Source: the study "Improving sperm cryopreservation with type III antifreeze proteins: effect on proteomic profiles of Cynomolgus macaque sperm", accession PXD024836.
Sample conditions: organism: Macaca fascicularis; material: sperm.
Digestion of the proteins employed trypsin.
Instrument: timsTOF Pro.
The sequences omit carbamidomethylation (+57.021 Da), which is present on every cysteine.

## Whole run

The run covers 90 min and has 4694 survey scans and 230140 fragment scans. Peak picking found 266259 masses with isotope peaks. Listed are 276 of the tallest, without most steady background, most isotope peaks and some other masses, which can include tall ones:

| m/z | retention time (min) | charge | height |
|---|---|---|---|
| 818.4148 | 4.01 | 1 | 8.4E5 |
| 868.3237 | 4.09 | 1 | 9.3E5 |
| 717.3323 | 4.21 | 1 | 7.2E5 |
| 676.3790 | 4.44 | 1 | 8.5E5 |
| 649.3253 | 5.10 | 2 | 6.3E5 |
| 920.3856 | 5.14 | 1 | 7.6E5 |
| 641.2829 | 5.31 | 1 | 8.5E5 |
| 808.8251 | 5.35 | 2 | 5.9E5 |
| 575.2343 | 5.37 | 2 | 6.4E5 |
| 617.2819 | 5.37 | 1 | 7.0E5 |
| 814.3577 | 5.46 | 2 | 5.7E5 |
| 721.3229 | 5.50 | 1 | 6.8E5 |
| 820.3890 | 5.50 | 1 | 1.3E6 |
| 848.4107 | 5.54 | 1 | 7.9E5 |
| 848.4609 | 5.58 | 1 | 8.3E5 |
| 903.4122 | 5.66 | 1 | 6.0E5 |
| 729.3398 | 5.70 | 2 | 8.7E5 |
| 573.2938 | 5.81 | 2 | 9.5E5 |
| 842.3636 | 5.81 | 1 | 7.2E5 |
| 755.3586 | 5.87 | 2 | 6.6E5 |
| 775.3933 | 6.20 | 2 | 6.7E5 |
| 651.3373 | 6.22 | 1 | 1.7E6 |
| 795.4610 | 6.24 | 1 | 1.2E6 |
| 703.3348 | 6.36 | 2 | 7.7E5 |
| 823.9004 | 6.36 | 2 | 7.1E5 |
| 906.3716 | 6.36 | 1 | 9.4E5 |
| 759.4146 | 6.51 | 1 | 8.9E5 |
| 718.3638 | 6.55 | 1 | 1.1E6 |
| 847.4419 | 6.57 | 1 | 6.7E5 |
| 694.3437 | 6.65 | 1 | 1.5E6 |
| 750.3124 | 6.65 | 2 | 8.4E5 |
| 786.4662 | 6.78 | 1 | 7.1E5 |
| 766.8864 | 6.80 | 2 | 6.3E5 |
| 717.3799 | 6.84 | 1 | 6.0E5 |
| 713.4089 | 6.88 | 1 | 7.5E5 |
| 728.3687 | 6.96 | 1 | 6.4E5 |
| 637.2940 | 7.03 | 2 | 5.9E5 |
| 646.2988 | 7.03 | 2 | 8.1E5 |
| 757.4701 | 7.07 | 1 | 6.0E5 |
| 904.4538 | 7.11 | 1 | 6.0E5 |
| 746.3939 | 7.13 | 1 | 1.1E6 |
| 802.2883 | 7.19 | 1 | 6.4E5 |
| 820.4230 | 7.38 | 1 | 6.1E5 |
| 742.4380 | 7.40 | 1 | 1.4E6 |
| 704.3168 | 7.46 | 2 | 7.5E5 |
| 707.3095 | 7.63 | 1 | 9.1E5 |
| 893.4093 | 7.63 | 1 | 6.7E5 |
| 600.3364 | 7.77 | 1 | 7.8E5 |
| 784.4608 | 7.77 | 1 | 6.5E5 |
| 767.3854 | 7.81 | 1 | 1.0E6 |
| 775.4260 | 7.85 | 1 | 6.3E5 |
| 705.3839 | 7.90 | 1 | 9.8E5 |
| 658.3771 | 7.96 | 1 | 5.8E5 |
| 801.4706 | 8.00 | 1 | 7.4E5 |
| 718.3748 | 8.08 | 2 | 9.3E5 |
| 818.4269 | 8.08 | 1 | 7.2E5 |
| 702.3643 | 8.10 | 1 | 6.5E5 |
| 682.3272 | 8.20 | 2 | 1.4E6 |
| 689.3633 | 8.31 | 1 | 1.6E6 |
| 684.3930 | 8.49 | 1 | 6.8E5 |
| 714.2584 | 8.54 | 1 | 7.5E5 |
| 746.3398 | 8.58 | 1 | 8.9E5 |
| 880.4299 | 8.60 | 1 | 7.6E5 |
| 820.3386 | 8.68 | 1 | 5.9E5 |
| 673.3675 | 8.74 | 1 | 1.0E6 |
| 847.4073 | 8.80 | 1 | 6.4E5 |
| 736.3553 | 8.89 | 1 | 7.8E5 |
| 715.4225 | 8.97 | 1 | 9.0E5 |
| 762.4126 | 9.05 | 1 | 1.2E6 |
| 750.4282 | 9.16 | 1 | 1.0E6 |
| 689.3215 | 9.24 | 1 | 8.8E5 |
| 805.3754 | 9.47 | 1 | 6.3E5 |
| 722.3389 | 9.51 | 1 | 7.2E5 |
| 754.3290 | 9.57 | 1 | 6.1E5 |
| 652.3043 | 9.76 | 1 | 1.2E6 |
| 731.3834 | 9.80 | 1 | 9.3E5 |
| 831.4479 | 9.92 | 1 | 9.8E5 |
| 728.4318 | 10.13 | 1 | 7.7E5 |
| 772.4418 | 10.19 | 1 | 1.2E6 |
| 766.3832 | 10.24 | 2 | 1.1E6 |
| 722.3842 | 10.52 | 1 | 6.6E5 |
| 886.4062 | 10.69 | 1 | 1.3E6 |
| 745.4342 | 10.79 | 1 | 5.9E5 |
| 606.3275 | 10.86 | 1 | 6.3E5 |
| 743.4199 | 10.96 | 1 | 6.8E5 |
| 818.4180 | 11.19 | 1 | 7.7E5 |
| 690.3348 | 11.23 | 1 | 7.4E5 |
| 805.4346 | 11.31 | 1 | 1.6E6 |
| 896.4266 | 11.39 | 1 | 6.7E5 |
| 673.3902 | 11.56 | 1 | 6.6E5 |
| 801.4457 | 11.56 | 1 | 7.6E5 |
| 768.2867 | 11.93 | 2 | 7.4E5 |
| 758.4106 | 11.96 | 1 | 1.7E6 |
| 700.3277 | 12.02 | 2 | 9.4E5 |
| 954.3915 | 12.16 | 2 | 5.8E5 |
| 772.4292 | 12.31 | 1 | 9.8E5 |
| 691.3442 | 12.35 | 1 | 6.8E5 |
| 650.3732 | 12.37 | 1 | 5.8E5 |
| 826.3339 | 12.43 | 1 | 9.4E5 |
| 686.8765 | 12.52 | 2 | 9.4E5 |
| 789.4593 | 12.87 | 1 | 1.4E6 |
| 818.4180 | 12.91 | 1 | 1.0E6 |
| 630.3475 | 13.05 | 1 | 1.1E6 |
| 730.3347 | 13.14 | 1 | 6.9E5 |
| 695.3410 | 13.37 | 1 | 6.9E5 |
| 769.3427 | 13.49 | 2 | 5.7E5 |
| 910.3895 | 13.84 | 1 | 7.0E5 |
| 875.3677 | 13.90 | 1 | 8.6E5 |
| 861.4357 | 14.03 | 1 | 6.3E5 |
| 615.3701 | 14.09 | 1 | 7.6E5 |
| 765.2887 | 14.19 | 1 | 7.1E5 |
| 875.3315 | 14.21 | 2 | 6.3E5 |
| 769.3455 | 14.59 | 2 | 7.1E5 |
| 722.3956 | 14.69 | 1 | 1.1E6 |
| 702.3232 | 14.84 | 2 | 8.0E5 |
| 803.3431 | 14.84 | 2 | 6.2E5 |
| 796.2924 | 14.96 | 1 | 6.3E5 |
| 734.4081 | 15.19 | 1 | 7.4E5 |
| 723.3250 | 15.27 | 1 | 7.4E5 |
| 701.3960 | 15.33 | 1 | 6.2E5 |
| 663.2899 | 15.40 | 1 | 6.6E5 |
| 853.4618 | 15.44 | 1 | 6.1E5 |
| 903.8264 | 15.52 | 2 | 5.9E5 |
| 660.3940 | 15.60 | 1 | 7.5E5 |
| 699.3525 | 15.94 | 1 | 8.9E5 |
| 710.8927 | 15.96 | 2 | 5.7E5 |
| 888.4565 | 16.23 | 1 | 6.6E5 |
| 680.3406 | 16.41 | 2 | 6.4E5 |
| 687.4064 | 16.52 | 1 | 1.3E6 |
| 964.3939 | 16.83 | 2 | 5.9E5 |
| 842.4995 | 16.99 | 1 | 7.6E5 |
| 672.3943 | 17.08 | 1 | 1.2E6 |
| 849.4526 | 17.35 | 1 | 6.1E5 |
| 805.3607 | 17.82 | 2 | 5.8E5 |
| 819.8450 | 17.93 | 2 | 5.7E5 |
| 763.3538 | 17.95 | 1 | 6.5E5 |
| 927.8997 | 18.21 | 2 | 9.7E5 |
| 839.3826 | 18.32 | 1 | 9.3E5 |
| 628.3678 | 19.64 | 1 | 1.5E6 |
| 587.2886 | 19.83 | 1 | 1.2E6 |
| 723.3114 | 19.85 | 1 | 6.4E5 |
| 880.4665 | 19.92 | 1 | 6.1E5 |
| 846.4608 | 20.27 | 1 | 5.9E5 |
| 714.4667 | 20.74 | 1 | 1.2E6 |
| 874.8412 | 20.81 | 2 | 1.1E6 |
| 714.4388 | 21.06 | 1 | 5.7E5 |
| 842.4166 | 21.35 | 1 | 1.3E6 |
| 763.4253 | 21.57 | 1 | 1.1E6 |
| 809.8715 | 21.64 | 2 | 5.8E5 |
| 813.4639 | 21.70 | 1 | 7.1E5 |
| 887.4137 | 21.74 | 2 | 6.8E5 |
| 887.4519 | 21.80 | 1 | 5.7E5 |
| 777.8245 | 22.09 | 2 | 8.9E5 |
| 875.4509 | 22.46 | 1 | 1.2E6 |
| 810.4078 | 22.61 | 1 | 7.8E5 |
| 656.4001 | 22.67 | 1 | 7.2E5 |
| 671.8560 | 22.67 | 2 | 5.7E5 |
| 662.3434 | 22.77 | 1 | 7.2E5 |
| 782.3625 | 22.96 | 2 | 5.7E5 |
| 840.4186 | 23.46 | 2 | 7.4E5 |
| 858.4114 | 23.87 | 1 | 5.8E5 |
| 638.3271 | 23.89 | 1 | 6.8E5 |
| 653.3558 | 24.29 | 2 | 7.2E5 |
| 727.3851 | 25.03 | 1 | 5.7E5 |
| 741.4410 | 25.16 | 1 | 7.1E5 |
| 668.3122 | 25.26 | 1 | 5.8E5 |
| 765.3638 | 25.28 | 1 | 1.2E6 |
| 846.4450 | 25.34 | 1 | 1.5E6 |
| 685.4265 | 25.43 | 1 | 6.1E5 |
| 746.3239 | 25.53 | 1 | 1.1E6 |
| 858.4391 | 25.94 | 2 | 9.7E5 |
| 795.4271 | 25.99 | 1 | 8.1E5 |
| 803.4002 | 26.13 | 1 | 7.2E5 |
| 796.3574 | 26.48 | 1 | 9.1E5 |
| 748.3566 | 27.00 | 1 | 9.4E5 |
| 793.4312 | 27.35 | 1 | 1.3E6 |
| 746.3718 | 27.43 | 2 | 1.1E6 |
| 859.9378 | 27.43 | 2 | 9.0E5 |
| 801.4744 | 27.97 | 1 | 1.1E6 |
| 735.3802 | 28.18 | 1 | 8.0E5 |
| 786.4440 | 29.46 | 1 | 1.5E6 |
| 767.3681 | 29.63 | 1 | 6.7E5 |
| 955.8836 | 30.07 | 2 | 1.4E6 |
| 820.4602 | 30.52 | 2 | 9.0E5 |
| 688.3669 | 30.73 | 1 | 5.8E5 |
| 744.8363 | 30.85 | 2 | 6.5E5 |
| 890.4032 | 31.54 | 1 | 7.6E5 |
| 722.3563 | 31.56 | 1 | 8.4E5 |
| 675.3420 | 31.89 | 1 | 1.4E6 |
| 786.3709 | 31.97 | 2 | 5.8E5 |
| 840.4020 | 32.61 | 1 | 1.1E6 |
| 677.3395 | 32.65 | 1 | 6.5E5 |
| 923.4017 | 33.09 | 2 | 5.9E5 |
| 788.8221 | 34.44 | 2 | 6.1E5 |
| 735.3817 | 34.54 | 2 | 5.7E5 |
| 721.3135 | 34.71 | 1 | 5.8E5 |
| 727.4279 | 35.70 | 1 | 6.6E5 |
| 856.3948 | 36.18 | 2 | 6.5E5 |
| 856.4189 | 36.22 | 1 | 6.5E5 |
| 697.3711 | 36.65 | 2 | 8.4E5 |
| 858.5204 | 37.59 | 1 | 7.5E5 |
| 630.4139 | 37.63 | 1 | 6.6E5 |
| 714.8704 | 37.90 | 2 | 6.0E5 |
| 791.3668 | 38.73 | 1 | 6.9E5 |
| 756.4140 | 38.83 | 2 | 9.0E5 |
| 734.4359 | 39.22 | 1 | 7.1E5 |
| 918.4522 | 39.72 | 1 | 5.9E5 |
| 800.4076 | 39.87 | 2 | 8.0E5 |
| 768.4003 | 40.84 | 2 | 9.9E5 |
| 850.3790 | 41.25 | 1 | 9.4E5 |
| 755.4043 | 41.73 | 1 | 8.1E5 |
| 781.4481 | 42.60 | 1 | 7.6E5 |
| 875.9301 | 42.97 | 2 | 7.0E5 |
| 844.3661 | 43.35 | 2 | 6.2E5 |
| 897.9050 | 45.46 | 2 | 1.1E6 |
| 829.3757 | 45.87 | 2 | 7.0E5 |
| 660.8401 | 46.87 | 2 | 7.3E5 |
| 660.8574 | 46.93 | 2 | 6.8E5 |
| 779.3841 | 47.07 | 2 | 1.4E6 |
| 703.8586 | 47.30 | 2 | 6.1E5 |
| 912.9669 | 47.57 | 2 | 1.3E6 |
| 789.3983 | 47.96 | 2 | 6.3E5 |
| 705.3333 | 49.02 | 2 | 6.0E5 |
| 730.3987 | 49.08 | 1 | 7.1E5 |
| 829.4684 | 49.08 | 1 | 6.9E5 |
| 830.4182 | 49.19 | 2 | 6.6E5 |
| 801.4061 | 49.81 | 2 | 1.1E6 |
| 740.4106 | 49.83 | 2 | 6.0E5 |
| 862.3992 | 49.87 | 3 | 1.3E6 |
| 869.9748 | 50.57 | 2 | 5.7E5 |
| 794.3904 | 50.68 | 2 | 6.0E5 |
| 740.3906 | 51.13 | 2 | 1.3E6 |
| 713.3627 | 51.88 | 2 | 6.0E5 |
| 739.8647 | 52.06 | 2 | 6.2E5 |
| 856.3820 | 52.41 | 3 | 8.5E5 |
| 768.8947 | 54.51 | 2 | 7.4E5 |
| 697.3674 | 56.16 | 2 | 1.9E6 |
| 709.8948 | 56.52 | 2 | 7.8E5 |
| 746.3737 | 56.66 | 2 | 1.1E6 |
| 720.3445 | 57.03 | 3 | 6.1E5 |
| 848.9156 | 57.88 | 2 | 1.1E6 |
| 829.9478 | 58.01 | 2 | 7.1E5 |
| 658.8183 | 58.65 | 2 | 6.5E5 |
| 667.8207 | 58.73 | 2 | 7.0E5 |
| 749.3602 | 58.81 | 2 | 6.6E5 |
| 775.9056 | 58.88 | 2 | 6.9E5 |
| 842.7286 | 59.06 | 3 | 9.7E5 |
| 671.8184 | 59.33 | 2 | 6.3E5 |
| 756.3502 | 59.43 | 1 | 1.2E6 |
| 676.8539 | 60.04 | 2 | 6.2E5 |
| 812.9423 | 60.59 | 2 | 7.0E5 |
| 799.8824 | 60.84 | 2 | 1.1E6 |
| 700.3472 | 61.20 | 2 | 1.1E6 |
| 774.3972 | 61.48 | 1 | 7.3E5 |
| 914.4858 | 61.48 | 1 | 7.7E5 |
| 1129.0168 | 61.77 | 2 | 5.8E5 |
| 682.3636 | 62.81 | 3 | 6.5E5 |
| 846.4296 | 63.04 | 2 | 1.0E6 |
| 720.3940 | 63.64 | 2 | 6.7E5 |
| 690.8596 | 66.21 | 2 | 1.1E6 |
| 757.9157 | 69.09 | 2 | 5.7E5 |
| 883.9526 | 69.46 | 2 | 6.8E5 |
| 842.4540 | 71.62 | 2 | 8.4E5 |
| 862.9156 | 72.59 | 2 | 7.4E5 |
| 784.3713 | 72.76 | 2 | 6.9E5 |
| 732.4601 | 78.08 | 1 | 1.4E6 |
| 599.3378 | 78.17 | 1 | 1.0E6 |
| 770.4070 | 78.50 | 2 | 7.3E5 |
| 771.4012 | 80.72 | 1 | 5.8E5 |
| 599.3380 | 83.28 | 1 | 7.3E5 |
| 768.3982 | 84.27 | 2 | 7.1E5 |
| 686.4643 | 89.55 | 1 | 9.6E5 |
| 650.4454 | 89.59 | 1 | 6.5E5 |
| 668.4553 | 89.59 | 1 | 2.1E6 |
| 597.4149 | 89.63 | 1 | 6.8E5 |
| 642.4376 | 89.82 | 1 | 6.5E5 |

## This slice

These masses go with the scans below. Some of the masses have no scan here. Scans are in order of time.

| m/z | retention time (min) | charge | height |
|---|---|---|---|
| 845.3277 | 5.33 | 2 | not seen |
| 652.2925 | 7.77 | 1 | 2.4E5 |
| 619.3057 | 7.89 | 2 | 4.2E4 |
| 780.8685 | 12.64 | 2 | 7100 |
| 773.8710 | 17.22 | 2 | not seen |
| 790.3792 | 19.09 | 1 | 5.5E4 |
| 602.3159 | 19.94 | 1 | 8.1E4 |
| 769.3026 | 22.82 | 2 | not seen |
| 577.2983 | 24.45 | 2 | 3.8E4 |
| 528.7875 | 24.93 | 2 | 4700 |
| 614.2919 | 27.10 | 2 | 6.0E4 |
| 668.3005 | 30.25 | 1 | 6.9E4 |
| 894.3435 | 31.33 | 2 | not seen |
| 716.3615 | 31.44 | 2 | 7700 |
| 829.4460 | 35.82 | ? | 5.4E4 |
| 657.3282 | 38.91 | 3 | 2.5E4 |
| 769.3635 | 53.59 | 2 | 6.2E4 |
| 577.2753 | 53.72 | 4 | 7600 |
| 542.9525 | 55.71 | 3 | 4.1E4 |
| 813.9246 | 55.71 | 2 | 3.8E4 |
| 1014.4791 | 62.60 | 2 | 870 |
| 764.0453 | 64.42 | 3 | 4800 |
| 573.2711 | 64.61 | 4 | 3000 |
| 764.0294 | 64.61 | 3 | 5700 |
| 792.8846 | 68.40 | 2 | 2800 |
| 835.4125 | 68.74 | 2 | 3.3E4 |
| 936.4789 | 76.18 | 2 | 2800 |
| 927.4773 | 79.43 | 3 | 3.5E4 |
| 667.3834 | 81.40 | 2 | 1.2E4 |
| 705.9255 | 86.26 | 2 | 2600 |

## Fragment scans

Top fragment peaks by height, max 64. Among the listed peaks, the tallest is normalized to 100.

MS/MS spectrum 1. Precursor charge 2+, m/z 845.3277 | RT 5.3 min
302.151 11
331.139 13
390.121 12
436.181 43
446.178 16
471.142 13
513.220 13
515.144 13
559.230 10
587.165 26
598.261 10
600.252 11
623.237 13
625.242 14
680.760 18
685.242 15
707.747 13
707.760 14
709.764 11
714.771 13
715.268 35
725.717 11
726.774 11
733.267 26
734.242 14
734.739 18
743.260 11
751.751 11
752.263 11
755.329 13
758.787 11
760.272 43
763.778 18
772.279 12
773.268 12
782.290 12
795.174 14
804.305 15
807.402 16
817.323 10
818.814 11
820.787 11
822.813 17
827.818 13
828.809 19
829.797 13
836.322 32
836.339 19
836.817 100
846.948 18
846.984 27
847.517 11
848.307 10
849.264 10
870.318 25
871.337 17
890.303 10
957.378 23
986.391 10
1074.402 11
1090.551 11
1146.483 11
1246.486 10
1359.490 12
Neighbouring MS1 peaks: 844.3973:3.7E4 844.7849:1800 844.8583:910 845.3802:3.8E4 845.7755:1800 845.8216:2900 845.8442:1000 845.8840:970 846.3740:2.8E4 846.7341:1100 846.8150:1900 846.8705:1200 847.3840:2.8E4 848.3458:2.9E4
Fragment matches:
436.18 → y3
733.27 → y5
870.32 → y6
623.24 → y9++
1359.49 → y10
760.27 → y11++
331.14 → b3
559.23 → b5
957.38 → b8
707.76 → b11++
772.28 → b12++
715.27 → y5-H2O
751.75 → y11-NH3++
763.78 → b12-NH3++
836.34 → parent-H2O++
836.82 → parent-NH3++
587.17 → internal CHCE
Leading candidate: GICNNFNHCHCEK
Chance of being right: 99%

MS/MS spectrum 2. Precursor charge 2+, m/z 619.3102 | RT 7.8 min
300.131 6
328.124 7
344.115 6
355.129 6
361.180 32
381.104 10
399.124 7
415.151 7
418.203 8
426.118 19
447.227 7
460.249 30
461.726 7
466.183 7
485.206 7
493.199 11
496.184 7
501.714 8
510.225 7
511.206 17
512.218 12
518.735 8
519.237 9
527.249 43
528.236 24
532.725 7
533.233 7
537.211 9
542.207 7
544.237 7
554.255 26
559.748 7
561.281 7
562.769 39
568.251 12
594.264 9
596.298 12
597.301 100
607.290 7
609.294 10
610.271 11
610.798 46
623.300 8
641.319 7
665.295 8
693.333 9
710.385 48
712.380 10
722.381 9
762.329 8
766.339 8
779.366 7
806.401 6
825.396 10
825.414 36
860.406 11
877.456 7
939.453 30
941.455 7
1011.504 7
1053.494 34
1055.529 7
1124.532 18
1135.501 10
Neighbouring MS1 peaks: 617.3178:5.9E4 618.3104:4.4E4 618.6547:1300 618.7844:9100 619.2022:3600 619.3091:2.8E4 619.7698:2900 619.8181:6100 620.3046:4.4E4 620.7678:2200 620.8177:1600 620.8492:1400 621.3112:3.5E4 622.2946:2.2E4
Fragment matches:
361.18 → y3
460.25 → y4
597.30 → y5
710.39 → y6
825.41 → y7
939.45 → y8
1053.49 → y9
527.25 → y9++
1124.53 → y10
562.77 → y10++
528.24 → b5
641.32 → b6
518.74 → y9-NH3++
554.26 → y10-NH3++
510.23 → b5-H2O
511.21 → b5-NH3
860.41 → b8-NH3
610.80 → parent-NH3++
344.12 → internal NND
415.15 → internal ANND
519.24 → y9-NH3++ M+1
Leading candidate: LANNDIHVADR
Chance of being right: 99%

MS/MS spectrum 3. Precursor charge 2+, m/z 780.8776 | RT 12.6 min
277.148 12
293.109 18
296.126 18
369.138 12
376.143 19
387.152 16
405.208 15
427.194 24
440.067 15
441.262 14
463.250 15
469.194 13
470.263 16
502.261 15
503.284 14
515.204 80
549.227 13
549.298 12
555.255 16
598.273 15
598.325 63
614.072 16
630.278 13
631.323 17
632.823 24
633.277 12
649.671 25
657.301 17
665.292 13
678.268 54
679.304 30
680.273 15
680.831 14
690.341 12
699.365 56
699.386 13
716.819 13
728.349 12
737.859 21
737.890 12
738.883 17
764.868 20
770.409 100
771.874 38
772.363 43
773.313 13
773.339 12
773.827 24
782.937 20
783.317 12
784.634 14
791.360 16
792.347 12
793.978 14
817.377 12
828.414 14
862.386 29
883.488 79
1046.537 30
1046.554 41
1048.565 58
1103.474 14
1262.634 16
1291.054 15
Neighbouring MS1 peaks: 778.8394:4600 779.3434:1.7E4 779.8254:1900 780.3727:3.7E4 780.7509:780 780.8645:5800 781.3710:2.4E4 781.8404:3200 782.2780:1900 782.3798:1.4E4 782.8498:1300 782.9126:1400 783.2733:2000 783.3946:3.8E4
Fragment matches:
598.33 → y6
699.37 → y7
770.41 → y8
883.49 → y9
1046.55 → y10
631.32 → y12++
387.15 → b4
515.20 → b5
678.27 → b6
862.39 → b8
369.14 → b4-H2O
773.34 → b7-H2O
771.87 → parent-H2O++
772.36 → parent-NH3++
405.21 → internal QYL
Leading candidate: SPDSQYLATGTHVGK
Chance of being right: 99%

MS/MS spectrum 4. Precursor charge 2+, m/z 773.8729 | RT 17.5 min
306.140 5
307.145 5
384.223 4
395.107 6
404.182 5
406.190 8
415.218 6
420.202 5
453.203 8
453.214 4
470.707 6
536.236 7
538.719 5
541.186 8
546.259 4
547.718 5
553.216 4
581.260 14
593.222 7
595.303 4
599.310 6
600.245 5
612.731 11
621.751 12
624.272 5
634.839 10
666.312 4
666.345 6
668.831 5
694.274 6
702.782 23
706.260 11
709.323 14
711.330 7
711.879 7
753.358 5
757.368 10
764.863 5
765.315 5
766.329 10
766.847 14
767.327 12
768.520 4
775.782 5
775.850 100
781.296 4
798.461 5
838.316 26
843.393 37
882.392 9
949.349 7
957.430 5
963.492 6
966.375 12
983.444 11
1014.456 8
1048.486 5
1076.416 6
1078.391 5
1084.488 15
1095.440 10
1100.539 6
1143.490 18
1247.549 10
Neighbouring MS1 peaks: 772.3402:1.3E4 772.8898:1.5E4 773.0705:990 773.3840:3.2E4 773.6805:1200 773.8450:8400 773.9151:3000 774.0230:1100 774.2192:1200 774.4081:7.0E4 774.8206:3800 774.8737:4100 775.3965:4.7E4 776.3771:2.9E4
Fragment matches:
882.39 → y8
983.44 → y9
1084.49 → y10
1247.55 → y11
1048.49 → b10-NH3
764.86 → parent-H2O++
Leading candidate: ISVYTTSNQAYGSR
Chance of being right: 75%

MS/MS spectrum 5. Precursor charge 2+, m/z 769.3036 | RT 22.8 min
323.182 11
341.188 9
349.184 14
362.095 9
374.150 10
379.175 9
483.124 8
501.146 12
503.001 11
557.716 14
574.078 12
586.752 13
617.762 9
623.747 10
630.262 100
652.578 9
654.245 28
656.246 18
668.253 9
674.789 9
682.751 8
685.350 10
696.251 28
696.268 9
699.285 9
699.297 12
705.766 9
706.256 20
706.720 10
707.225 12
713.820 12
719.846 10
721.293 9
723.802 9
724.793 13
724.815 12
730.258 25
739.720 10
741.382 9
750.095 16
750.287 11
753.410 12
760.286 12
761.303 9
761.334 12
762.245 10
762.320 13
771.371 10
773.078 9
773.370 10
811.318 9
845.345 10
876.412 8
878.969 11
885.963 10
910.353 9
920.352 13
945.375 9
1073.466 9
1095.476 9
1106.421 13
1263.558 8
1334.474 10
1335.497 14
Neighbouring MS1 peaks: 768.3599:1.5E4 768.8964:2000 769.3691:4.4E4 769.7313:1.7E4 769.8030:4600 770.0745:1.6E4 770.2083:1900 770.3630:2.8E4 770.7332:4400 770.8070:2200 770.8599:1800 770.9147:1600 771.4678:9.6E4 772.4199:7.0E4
Fragment matches:
341.19 → y3
630.26 → y10++
1334.47 → b10
696.25 → b11++
323.18 → y3-H2O
699.29 → y6-H2O
Leading candidate: YDCRPEESCHGK
Chance of being right: 55%

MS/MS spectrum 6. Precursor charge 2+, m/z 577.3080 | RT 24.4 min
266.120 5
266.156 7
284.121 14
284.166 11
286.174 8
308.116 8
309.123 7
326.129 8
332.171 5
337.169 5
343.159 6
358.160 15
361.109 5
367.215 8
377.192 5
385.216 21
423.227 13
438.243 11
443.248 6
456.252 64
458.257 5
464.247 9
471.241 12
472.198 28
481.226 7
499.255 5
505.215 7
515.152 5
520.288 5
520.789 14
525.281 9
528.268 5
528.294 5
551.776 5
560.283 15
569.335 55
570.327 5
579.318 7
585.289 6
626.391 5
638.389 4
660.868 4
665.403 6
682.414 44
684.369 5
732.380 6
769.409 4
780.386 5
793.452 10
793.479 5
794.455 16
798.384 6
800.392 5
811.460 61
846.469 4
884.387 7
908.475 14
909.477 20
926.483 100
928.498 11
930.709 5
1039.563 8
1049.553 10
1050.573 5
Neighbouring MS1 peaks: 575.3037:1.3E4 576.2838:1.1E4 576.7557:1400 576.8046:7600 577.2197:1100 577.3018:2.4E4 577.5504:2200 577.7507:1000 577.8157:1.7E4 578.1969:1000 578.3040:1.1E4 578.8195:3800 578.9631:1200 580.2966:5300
Fragment matches:
284.17 → y2
385.22 → y3
456.25 → y4
569.34 → y5
682.41 → y6
811.46 → y7
926.48 → y8
1039.56 → y9
520.29 → y9++
343.16 → b3
472.20 → b4
585.29 → b5
769.41 → b7
266.16 → y2-H2O
438.24 → y4-H2O
665.40 → y6-NH3
793.45 → y7-H2O
908.48 → y8-H2O
326.13 → b3-NH3
286.17 → internal LAT
358.16 → internal LDE
471.24 → internal LDEL
Leading candidate: NLDELLATHK
Chance of being right: 99%

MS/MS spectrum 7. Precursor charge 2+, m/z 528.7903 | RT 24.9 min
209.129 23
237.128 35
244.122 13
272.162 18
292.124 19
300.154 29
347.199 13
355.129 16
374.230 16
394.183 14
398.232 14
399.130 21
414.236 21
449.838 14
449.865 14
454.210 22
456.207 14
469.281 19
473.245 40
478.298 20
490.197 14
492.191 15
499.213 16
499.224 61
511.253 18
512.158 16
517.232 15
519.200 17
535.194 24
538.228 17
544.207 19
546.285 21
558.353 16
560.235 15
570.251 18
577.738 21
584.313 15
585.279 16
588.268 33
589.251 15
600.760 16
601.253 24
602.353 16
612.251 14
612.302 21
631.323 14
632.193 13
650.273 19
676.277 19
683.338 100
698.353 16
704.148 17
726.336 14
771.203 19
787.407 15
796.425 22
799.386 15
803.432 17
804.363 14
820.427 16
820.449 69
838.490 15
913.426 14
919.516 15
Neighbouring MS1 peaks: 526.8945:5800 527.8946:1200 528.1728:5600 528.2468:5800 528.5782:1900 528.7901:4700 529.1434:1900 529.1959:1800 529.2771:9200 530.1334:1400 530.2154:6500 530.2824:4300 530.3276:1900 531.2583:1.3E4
Fragment matches:
374.23 → y3
558.35 → y5
820.45 → y7
919.52 → y8
237.13 → b2
499.22 → b4
612.30 → b5
683.34 → b6
796.43 → b7
244.12 → y2-NH3
803.43 → y7-NH3
584.31 → a5
300.15 → internal DLA
Leading candidate: HVFDLAINK
Chance of being right: 99%

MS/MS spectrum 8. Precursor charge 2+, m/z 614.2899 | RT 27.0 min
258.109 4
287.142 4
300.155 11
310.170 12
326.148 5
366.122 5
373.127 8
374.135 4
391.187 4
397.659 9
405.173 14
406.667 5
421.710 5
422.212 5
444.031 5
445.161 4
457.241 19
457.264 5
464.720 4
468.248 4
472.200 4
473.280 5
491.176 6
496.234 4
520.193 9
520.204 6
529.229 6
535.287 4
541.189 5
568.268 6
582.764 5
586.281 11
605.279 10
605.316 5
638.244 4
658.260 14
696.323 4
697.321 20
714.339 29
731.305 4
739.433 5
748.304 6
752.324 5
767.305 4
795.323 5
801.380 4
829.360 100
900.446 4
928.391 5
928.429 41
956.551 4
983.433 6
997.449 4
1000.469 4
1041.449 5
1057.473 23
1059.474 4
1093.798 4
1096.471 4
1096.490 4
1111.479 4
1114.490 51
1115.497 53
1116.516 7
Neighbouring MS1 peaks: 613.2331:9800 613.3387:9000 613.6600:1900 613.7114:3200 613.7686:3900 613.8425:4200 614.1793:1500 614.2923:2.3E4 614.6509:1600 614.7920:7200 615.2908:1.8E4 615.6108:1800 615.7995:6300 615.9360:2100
Fragment matches:
310.17 → y2
457.24 → y3
586.28 → y4
714.34 → y5
829.36 → y6
928.43 → y7
464.72 → y7++
1057.47 → y8
1114.49 → y9
300.16 → b3
568.27 → y4-H2O
696.32 → y5-H2O
697.32 → y5-NH3
406.67 → y6-NH3++
1096.49 → y9-H2O
496.23 → b5-H2O
605.28 → parent-H2O++
405.17 → internal QEF
472.20 → internal EVDQ
1115.50 → y9 M+1
Leading candidate: LGEVDQEFYK
Chance of being right: 99%

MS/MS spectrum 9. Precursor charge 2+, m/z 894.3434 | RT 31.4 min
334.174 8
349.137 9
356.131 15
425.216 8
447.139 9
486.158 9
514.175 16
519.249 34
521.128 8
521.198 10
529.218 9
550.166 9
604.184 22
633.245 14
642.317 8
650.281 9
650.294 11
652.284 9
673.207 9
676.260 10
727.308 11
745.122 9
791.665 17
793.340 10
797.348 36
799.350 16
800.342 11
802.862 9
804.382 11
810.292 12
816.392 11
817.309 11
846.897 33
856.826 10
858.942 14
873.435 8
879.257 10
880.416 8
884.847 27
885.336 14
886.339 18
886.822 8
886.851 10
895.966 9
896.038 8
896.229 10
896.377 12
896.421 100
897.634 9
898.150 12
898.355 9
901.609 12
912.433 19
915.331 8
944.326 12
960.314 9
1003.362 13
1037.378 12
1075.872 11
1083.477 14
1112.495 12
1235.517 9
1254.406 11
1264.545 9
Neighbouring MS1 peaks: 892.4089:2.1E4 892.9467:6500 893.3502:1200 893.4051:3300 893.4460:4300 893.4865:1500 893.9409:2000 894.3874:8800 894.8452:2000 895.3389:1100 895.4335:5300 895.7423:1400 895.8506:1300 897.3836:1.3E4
Fragment matches:
519.25 → y4
650.29 → y5
797.35 → y6
817.31 → y12++
604.18 → b5
856.83 → y13-H2O++
885.34 → parent-H2O++
Leading candidate: GPCCENCLFMSQER
Chance of being right: 80%

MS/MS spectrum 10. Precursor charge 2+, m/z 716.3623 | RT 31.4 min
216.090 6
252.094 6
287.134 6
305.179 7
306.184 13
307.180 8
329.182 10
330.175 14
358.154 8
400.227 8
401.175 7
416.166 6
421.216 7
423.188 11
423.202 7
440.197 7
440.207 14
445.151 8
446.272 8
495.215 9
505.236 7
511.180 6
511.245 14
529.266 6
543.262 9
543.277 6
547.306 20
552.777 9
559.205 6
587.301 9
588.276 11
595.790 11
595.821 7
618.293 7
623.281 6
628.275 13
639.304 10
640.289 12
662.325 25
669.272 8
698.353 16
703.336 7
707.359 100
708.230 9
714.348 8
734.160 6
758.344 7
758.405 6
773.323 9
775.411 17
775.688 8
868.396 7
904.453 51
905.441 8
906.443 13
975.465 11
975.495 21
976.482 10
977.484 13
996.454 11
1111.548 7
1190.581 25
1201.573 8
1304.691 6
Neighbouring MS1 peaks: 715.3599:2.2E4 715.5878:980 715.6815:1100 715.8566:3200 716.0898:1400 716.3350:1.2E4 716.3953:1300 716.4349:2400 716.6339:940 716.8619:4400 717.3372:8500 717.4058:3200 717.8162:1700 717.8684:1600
Fragment matches:
305.18 → y3
547.31 → y5
662.33 → y6
775.41 → y7
904.45 → y8
975.50 → y9
1190.58 → y11
595.79 → y11++
329.18 → b3
758.41 → y7-NH3
543.28 → y10-H2O++
440.21 → b4-NH3
511.25 → b5-NH3
639.30 → b6-H2O
640.29 → b6-NH3
868.40 → b8-NH3
996.45 → b9-H2O
707.36 → parent-H2O++
287.13 → internal SQA
Leading candidate: QLSQAELDELASK
Chance of being right: 99%

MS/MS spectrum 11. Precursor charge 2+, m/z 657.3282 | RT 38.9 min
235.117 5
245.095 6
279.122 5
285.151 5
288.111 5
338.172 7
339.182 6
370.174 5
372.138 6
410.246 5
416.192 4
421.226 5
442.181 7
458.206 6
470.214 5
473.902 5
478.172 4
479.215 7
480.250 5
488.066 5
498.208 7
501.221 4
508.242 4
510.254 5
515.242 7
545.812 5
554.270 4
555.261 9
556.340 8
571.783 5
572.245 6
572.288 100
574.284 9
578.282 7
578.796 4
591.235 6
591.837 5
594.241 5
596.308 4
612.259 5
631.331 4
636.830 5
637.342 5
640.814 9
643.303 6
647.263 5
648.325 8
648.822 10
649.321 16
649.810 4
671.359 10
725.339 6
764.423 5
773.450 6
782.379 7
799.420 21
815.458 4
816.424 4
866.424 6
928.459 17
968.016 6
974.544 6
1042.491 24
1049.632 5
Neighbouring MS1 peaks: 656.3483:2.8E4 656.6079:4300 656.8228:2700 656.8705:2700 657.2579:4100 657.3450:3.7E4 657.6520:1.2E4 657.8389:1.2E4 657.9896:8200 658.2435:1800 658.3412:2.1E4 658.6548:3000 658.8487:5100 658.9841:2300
Fragment matches:
572.29 → y4
671.36 → y5
799.42 → y6
928.46 → y7
1042.49 → y8
515.24 → b5
643.30 → b6
458.21 → y3-NH3
555.26 → y4-NH3
782.38 → y6-NH3
498.21 → b5-NH3
725.34 → b7-NH3
648.33 → parent-H2O++
648.82 → parent-NH3++
235.12 → internal PH
649.32 → parent-NH3++ M+1
Leading candidate: TGLNEQVPHYR
Chance of being right: 99%

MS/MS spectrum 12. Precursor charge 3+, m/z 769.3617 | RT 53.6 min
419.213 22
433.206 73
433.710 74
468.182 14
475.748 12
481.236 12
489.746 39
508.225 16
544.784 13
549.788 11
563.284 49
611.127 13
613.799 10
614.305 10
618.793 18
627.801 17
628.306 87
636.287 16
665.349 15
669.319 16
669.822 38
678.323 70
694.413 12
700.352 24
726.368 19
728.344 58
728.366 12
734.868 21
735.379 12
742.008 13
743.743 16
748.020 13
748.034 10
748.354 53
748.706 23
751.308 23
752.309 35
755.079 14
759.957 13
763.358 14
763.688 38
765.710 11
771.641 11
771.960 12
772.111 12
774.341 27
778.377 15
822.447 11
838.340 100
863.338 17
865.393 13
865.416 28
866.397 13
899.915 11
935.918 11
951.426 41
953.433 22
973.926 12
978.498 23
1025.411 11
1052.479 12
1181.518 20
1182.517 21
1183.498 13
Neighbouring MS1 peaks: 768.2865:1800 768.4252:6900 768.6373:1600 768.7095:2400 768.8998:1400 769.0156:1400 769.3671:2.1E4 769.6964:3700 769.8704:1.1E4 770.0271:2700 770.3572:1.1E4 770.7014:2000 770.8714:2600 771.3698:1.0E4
Fragment matches:
508.23 → y3
636.29 → y4
751.31 → y5
838.34 → y6
951.43 → y7
1052.48 → y8
1181.52 → y9
728.37 → b6
865.42 → b7
433.21 → b7++
978.50 → b8
489.75 → b8++
563.28 → b9++
627.80 → b10++
678.32 → b11++
734.87 → b12++
778.38 → b13++
899.92 → b15++
774.34 → y6-CH4SO
481.24 → b8-NH3++
618.79 → b10-H2O++
669.32 → b11-H2O++
669.82 → b11-NH3++
726.37 → b12-NH3++
700.35 → a6
763.36 → parent-H2O+++
763.69 → parent-NH3+++
433.71 → b7++ M+1
1182.52 → y9 M+1
Leading candidate: LREEAEHLFETLSDQM[+15.9949]WR
Chance of being right: 99%

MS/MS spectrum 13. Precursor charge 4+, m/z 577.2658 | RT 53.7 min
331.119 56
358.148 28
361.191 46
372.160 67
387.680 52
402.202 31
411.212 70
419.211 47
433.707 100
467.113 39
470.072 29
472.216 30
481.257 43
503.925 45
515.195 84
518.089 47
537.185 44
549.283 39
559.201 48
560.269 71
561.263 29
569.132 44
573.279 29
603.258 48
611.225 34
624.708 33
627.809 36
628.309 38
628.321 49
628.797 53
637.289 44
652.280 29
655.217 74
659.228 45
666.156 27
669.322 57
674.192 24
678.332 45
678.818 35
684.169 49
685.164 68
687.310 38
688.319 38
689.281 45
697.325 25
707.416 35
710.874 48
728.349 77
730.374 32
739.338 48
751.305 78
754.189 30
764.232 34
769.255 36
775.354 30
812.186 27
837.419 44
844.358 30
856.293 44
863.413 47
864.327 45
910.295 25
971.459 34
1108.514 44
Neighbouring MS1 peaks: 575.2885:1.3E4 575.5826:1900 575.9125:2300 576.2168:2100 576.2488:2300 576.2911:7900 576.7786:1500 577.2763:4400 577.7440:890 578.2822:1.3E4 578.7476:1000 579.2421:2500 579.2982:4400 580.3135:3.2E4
The same neutral mass as scan 12, at another charge and at about the same time. The peaks in common include scan 12's b6, b10++, b11++ and y5.
Fragment matches:
751.31 → y5
728.35 → b6
627.81 → b10++
678.33 → b11++
669.32 → b11-H2O++
628.31 → b10++ M+1
Leading candidate: LREEAEHLFETLSDQM[+15.9949]WR
Chance of being right: 60%

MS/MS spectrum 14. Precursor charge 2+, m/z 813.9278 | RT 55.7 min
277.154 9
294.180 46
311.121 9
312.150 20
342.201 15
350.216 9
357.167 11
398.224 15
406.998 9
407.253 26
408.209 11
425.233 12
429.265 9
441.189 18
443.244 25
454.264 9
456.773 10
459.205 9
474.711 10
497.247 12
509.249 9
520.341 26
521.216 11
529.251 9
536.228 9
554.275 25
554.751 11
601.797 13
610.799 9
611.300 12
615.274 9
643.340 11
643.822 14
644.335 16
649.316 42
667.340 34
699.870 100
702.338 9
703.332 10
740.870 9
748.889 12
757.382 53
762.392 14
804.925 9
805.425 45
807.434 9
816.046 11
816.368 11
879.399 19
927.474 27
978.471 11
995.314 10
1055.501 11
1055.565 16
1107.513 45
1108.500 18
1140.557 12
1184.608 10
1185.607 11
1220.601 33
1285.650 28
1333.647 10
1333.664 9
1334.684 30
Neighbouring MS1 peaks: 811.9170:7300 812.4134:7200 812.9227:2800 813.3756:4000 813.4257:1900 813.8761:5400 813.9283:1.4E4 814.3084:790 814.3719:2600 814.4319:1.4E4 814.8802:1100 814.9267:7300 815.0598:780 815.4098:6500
Fragment matches:
294.18 → y2
407.25 → y3
520.34 → y4
927.47 → y7
1055.57 → y8
1184.61 → y9
1285.65 → y10
643.34 → y10++
699.87 → y11++
757.38 → y12++
342.20 → b3
443.24 → b4
408.21 → b7++
978.47 → b8
1107.51 → b9
1220.60 → b10
610.80 → b10++
1333.66 → b11
667.34 → b11++
740.87 → b12++
277.15 → y2-NH3
398.22 → y6-NH3++
748.89 → y12-NH3++
425.23 → b4-H2O
554.28 → b5-H2O
601.80 → b10-H2O++
804.93 → parent-H2O++
805.43 → parent-NH3++
459.21 → internal DLTE
521.22 → internal DYEI
536.23 → internal EKDY
611.30 → b10++ M+1
1185.61 → y9 M+1
Leading candidate: LDLTEKDYEILFK
Chance of being right: 99%

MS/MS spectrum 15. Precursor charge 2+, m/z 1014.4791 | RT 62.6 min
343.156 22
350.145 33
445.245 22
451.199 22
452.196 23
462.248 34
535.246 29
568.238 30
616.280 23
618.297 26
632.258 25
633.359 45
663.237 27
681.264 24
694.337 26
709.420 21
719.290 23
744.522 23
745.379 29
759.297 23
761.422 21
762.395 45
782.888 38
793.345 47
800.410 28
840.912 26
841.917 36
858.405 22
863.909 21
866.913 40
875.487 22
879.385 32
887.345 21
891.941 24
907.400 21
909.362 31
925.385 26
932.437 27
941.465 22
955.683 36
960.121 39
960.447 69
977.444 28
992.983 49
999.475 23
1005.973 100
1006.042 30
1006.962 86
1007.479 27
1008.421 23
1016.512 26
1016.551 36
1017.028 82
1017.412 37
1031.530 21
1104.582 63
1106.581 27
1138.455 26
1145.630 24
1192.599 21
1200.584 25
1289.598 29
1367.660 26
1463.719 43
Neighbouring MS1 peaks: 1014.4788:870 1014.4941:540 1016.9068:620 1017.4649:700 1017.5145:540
Fragment matches:
462.25 → y4
633.36 → y5
761.42 → y6
1104.58 → y9
1463.72 → y12
350.15 → b3
451.20 → b4
793.35 → b7
866.91 → y15-NH3++
663.24 → b6-NH3
1008.42 → b9-NH3
932.44 → b16-H2O++
1005.97 → parent-NH3++
343.16 → internal NDL
Leading candidate: FMATNDLMTELQK[+43.0058]DSIK
Chance of being right: 35%

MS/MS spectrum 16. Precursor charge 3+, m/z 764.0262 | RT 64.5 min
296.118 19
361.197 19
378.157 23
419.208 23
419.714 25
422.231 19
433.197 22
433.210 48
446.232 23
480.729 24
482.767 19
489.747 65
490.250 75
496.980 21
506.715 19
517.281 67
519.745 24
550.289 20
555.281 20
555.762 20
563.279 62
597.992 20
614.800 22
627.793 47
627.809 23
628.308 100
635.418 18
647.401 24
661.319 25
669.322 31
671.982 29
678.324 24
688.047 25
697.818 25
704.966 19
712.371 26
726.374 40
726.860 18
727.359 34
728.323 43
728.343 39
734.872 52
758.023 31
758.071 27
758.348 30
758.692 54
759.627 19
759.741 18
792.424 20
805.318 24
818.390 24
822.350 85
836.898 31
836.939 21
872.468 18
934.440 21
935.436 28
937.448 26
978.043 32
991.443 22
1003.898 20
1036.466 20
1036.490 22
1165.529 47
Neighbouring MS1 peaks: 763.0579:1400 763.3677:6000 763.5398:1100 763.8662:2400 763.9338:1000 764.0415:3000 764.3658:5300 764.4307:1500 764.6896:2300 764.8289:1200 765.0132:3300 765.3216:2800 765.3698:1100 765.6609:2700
Compared with scan 12, the neutral mass is about 16.01 Da lighter. Recurring here: scan 12's b7++, b8++, b9++, b10++, b11++ and b12++. Shifted by that mass: scan 12's y6 to 822.35, y7 to 935.44, y8 to 1036.49, y9 to 1165.53.
Fragment matches:
361.20 → y2
822.35 → y6
935.44 → y7
1036.49 → y8
1165.53 → y9
728.34 → b6
433.21 → b7++
489.75 → b8++
563.28 → b9++
627.81 → b10++
678.32 → b11++
734.87 → b12++
805.32 → y6-NH3
937.45 → y15-H2O++
669.32 → b11-H2O++
726.37 → b12-NH3++
758.02 → parent-H2O+++
758.35 → parent-NH3+++
490.25 → b8++ M+1
Leading candidate: LREEAEHLFETLSDQMWR
Chance of being right: 90%

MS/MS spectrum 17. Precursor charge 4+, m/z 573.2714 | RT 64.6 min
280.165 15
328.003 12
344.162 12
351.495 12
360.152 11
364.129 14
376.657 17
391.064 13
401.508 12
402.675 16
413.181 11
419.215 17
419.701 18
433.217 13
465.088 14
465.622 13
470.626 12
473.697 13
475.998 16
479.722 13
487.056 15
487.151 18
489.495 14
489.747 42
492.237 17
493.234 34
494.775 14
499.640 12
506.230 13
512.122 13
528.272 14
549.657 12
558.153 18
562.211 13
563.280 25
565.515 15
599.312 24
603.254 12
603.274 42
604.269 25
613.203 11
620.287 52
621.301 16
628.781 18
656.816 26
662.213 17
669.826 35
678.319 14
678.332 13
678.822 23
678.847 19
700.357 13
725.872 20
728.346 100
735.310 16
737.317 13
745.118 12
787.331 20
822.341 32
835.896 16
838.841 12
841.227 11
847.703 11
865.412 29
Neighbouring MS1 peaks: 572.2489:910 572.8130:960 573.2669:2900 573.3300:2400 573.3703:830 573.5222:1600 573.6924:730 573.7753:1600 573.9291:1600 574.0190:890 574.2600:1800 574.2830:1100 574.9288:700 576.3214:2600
The same neutral mass as scan 16, in a different charge state and at about the same time. The peaks in common include that scan's b6, b7++, b8++, b9++, b11++ and y6.
Fragment matches:
492.24 → y3
620.29 → y4
735.31 → y5
822.34 → y6
656.82 → y10++
528.27 → b4
599.31 → b5
728.35 → b6
865.41 → b7
433.22 → b7++
489.75 → b8++
563.28 → b9++
678.33 → b11++
835.90 → b14++
344.16 → y2-NH3
603.27 → y4-NH3
402.68 → y6-H2O++
669.83 → b11-NH3++
725.87 → b12-H2O++
700.36 → a6
Leading candidate: LREEAEHLFETLSDQMWR
Chance of being right: 99%

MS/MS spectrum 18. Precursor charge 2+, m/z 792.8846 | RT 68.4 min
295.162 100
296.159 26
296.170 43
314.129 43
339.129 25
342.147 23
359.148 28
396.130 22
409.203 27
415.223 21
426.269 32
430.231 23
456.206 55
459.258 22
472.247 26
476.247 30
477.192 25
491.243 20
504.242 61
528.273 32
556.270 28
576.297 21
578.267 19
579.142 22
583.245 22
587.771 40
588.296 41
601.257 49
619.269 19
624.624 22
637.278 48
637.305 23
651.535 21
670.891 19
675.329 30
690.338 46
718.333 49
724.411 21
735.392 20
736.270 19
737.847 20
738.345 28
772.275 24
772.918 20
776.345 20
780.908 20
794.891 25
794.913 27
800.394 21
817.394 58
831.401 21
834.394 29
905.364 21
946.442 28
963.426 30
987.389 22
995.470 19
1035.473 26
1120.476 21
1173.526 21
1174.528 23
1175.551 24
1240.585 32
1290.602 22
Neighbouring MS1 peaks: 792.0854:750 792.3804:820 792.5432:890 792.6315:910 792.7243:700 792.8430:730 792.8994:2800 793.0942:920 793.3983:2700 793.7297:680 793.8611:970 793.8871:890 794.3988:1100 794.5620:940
Fragment matches:
295.16 → y2
359.15 → b4
456.21 → b5
619.27 → b6
718.33 → b7
817.39 → b8
946.44 → b9
1290.60 → b13
601.26 → b6-H2O
1173.53 → b12-H2O
690.34 → a7
459.26 → internal PYVV
491.24 → internal YVVE
588.30 → internal PYVVE
675.33 → internal PYVVES
1174.53 → b12-H2O M+1
Leading candidate: DVGSPYVVESTGVYL
Chance of being right: 90%

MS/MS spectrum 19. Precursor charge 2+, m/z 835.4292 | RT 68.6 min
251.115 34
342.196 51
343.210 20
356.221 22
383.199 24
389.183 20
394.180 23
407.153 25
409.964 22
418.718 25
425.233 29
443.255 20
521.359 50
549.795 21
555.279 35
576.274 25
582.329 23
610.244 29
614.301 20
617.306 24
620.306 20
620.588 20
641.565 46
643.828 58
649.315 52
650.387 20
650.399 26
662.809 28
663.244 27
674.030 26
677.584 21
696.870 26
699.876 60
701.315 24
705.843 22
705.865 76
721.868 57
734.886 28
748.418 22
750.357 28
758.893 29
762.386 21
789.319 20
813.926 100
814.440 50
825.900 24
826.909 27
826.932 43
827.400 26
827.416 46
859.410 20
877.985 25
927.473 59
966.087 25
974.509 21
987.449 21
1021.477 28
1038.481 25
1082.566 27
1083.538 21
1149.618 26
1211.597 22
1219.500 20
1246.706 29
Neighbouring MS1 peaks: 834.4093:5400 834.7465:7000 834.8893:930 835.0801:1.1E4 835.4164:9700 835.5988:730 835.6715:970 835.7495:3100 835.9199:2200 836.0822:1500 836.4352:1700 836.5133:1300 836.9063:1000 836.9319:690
Fragment matches:
927.47 → y7
549.80 → y8++
342.20 → b3
443.26 → b4
1021.48 → b8
762.39 → b12++
425.23 → b4-H2O
826.93 → parent-NH3++
Leading candidate: LDLTEK[+43.0058]DYEILFK
Chance of being right: 35%

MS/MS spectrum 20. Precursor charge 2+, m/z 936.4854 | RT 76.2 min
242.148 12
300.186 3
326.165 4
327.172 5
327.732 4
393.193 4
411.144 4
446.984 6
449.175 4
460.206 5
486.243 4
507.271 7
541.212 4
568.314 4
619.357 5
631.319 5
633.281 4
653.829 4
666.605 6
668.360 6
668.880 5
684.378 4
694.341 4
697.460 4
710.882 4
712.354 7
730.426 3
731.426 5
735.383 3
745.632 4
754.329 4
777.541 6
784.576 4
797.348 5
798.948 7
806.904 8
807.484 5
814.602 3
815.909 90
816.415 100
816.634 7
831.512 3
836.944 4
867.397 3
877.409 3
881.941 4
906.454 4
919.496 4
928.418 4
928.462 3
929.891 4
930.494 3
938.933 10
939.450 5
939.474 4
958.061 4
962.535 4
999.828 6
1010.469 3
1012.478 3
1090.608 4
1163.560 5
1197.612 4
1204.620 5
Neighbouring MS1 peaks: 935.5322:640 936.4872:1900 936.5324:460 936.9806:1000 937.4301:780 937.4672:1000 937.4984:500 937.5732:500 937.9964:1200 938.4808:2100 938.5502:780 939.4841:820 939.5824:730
Fragment matches:
393.19 → y3
619.36 → y5
831.51 → y7
1204.62 → y10
815.91 → y14++
242.15 → b2
668.36 → b6
806.90 → y14-H2O++
816.42 → y14++ M+1
Leading candidate: LQPDLTDEEVLLLSMR
Chance of being right: 90%

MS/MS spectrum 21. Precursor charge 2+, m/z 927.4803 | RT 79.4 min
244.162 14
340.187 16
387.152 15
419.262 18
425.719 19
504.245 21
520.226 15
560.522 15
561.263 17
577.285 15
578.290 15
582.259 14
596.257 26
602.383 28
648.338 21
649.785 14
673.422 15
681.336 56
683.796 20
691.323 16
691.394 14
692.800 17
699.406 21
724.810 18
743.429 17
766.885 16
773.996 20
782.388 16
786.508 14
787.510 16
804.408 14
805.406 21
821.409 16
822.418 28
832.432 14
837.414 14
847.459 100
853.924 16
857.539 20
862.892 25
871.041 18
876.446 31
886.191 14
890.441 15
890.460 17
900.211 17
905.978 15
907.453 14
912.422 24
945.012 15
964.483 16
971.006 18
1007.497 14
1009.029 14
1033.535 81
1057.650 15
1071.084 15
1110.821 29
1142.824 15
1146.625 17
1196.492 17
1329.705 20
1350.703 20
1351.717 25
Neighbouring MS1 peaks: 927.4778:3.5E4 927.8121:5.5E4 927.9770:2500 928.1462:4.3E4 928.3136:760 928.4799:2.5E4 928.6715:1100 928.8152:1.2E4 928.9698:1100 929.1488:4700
Fragment matches:
244.16 → y2
847.46 → y7
1033.54 → y8
1146.63 → y9
1350.70 → y11
805.41 → y14++
504.25 → b5
561.26 → b6
821.41 → b8
1007.50 → b9
1351.72 → y11 M+1
Leading candidate: LMSATGFLWSLQQFPK
Chance of being right: 90%

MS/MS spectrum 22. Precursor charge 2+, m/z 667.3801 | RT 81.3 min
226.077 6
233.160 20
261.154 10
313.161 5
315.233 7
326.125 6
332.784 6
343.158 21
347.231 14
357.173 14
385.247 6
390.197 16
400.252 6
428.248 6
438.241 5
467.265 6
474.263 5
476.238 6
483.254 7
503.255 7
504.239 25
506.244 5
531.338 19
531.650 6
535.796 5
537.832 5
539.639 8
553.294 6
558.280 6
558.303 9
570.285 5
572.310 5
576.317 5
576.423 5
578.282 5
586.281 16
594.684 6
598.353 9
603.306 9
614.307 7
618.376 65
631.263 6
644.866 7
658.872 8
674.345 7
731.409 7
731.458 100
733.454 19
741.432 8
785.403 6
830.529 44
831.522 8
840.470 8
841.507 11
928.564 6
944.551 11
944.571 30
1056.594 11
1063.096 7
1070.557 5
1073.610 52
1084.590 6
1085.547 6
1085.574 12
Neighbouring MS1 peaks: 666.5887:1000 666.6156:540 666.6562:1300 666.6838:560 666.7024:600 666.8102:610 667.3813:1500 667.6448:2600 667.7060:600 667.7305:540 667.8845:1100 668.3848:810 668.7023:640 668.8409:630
Fragment matches:
347.23 → y3
531.34 → y5
618.38 → y6
731.46 → y7
830.53 → y8
944.57 → y9
1073.61 → y10
261.15 → b2
390.20 → b3
504.24 → b4
603.31 → b5
1056.59 → y10-NH3
586.28 → b5-NH3
785.40 → b7-H2O
233.16 → a2
658.87 → parent-NH3++
343.16 → internal ENV
357.17 → internal LEN
Leading candidate: FLENVISALLSK
Chance of being right: 99%

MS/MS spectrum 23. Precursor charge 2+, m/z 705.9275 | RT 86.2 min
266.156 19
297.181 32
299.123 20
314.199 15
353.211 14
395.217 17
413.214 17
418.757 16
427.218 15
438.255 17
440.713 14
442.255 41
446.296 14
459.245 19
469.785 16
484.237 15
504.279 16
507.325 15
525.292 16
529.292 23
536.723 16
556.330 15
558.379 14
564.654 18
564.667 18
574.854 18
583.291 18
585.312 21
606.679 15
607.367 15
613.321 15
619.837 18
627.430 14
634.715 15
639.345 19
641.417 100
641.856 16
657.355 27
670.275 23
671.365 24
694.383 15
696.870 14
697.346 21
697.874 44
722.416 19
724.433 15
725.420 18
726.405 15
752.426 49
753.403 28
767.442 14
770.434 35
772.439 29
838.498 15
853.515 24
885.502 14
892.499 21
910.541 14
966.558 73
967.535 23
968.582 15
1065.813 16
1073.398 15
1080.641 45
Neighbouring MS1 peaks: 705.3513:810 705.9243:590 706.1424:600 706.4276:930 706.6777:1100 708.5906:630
Fragment matches:
641.42 → y6
657.36 → b7
770.43 → b8
966.56 → b10
639.35 → b7-H2O
752.43 → b8-H2O
753.40 → b8-NH3
Leading candidate: AVAVTNTLPVLLSL
Chance of being right: 60%

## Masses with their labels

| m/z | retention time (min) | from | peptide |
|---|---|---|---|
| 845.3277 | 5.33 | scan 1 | GICNNFNHCHCEK |
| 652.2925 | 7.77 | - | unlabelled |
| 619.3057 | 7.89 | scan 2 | LANNDIHVADR |
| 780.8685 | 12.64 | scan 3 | SPDSQYLATGTHVGK |
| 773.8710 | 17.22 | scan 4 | ISVYTTSNQAYGSR (uncertain) |
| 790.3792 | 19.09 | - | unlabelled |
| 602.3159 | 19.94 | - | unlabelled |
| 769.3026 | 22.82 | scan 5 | YDCRPEESCHGK (uncertain) |
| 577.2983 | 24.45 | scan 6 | NLDELLATHK |
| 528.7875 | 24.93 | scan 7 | HVFDLAINK |
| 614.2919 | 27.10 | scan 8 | LGEVDQEFYK |
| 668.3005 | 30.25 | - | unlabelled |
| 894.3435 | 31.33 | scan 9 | GPCCENCLFMSQER (uncertain) |
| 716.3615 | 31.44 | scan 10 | QLSQAELDELASK |
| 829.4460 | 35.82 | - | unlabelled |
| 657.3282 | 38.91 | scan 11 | TGLNEQVPHYR |
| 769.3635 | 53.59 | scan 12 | LREEAEHLFETLSDQM[+15.9949]WR |
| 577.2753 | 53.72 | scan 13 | LREEAEHLFETLSDQM[+15.9949]WR (uncertain) |
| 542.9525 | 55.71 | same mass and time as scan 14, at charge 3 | LDLTEKDYEILFK |
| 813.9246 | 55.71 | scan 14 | LDLTEKDYEILFK |
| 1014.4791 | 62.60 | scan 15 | FMATNDLMTELQK[+43.0058]DSIK (only a guess) |
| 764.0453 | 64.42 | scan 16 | LREEAEHLFETLSDQMWR |
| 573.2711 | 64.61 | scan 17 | LREEAEHLFETLSDQMWR |
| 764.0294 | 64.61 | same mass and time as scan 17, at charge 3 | LREEAEHLFETLSDQMWR |
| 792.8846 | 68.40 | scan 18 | DVGSPYVVESTGVYL |
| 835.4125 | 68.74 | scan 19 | LDLTEK[+43.0058]DYEILFK (only a guess) |
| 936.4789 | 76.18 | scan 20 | LQPDLTDEEVLLLSMR |
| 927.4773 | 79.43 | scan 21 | LMSATGFLWSLQQFPK |
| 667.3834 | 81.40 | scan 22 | FLENVISALLSK |
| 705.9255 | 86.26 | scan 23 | AVAVTNTLPVLLSL (uncertain) |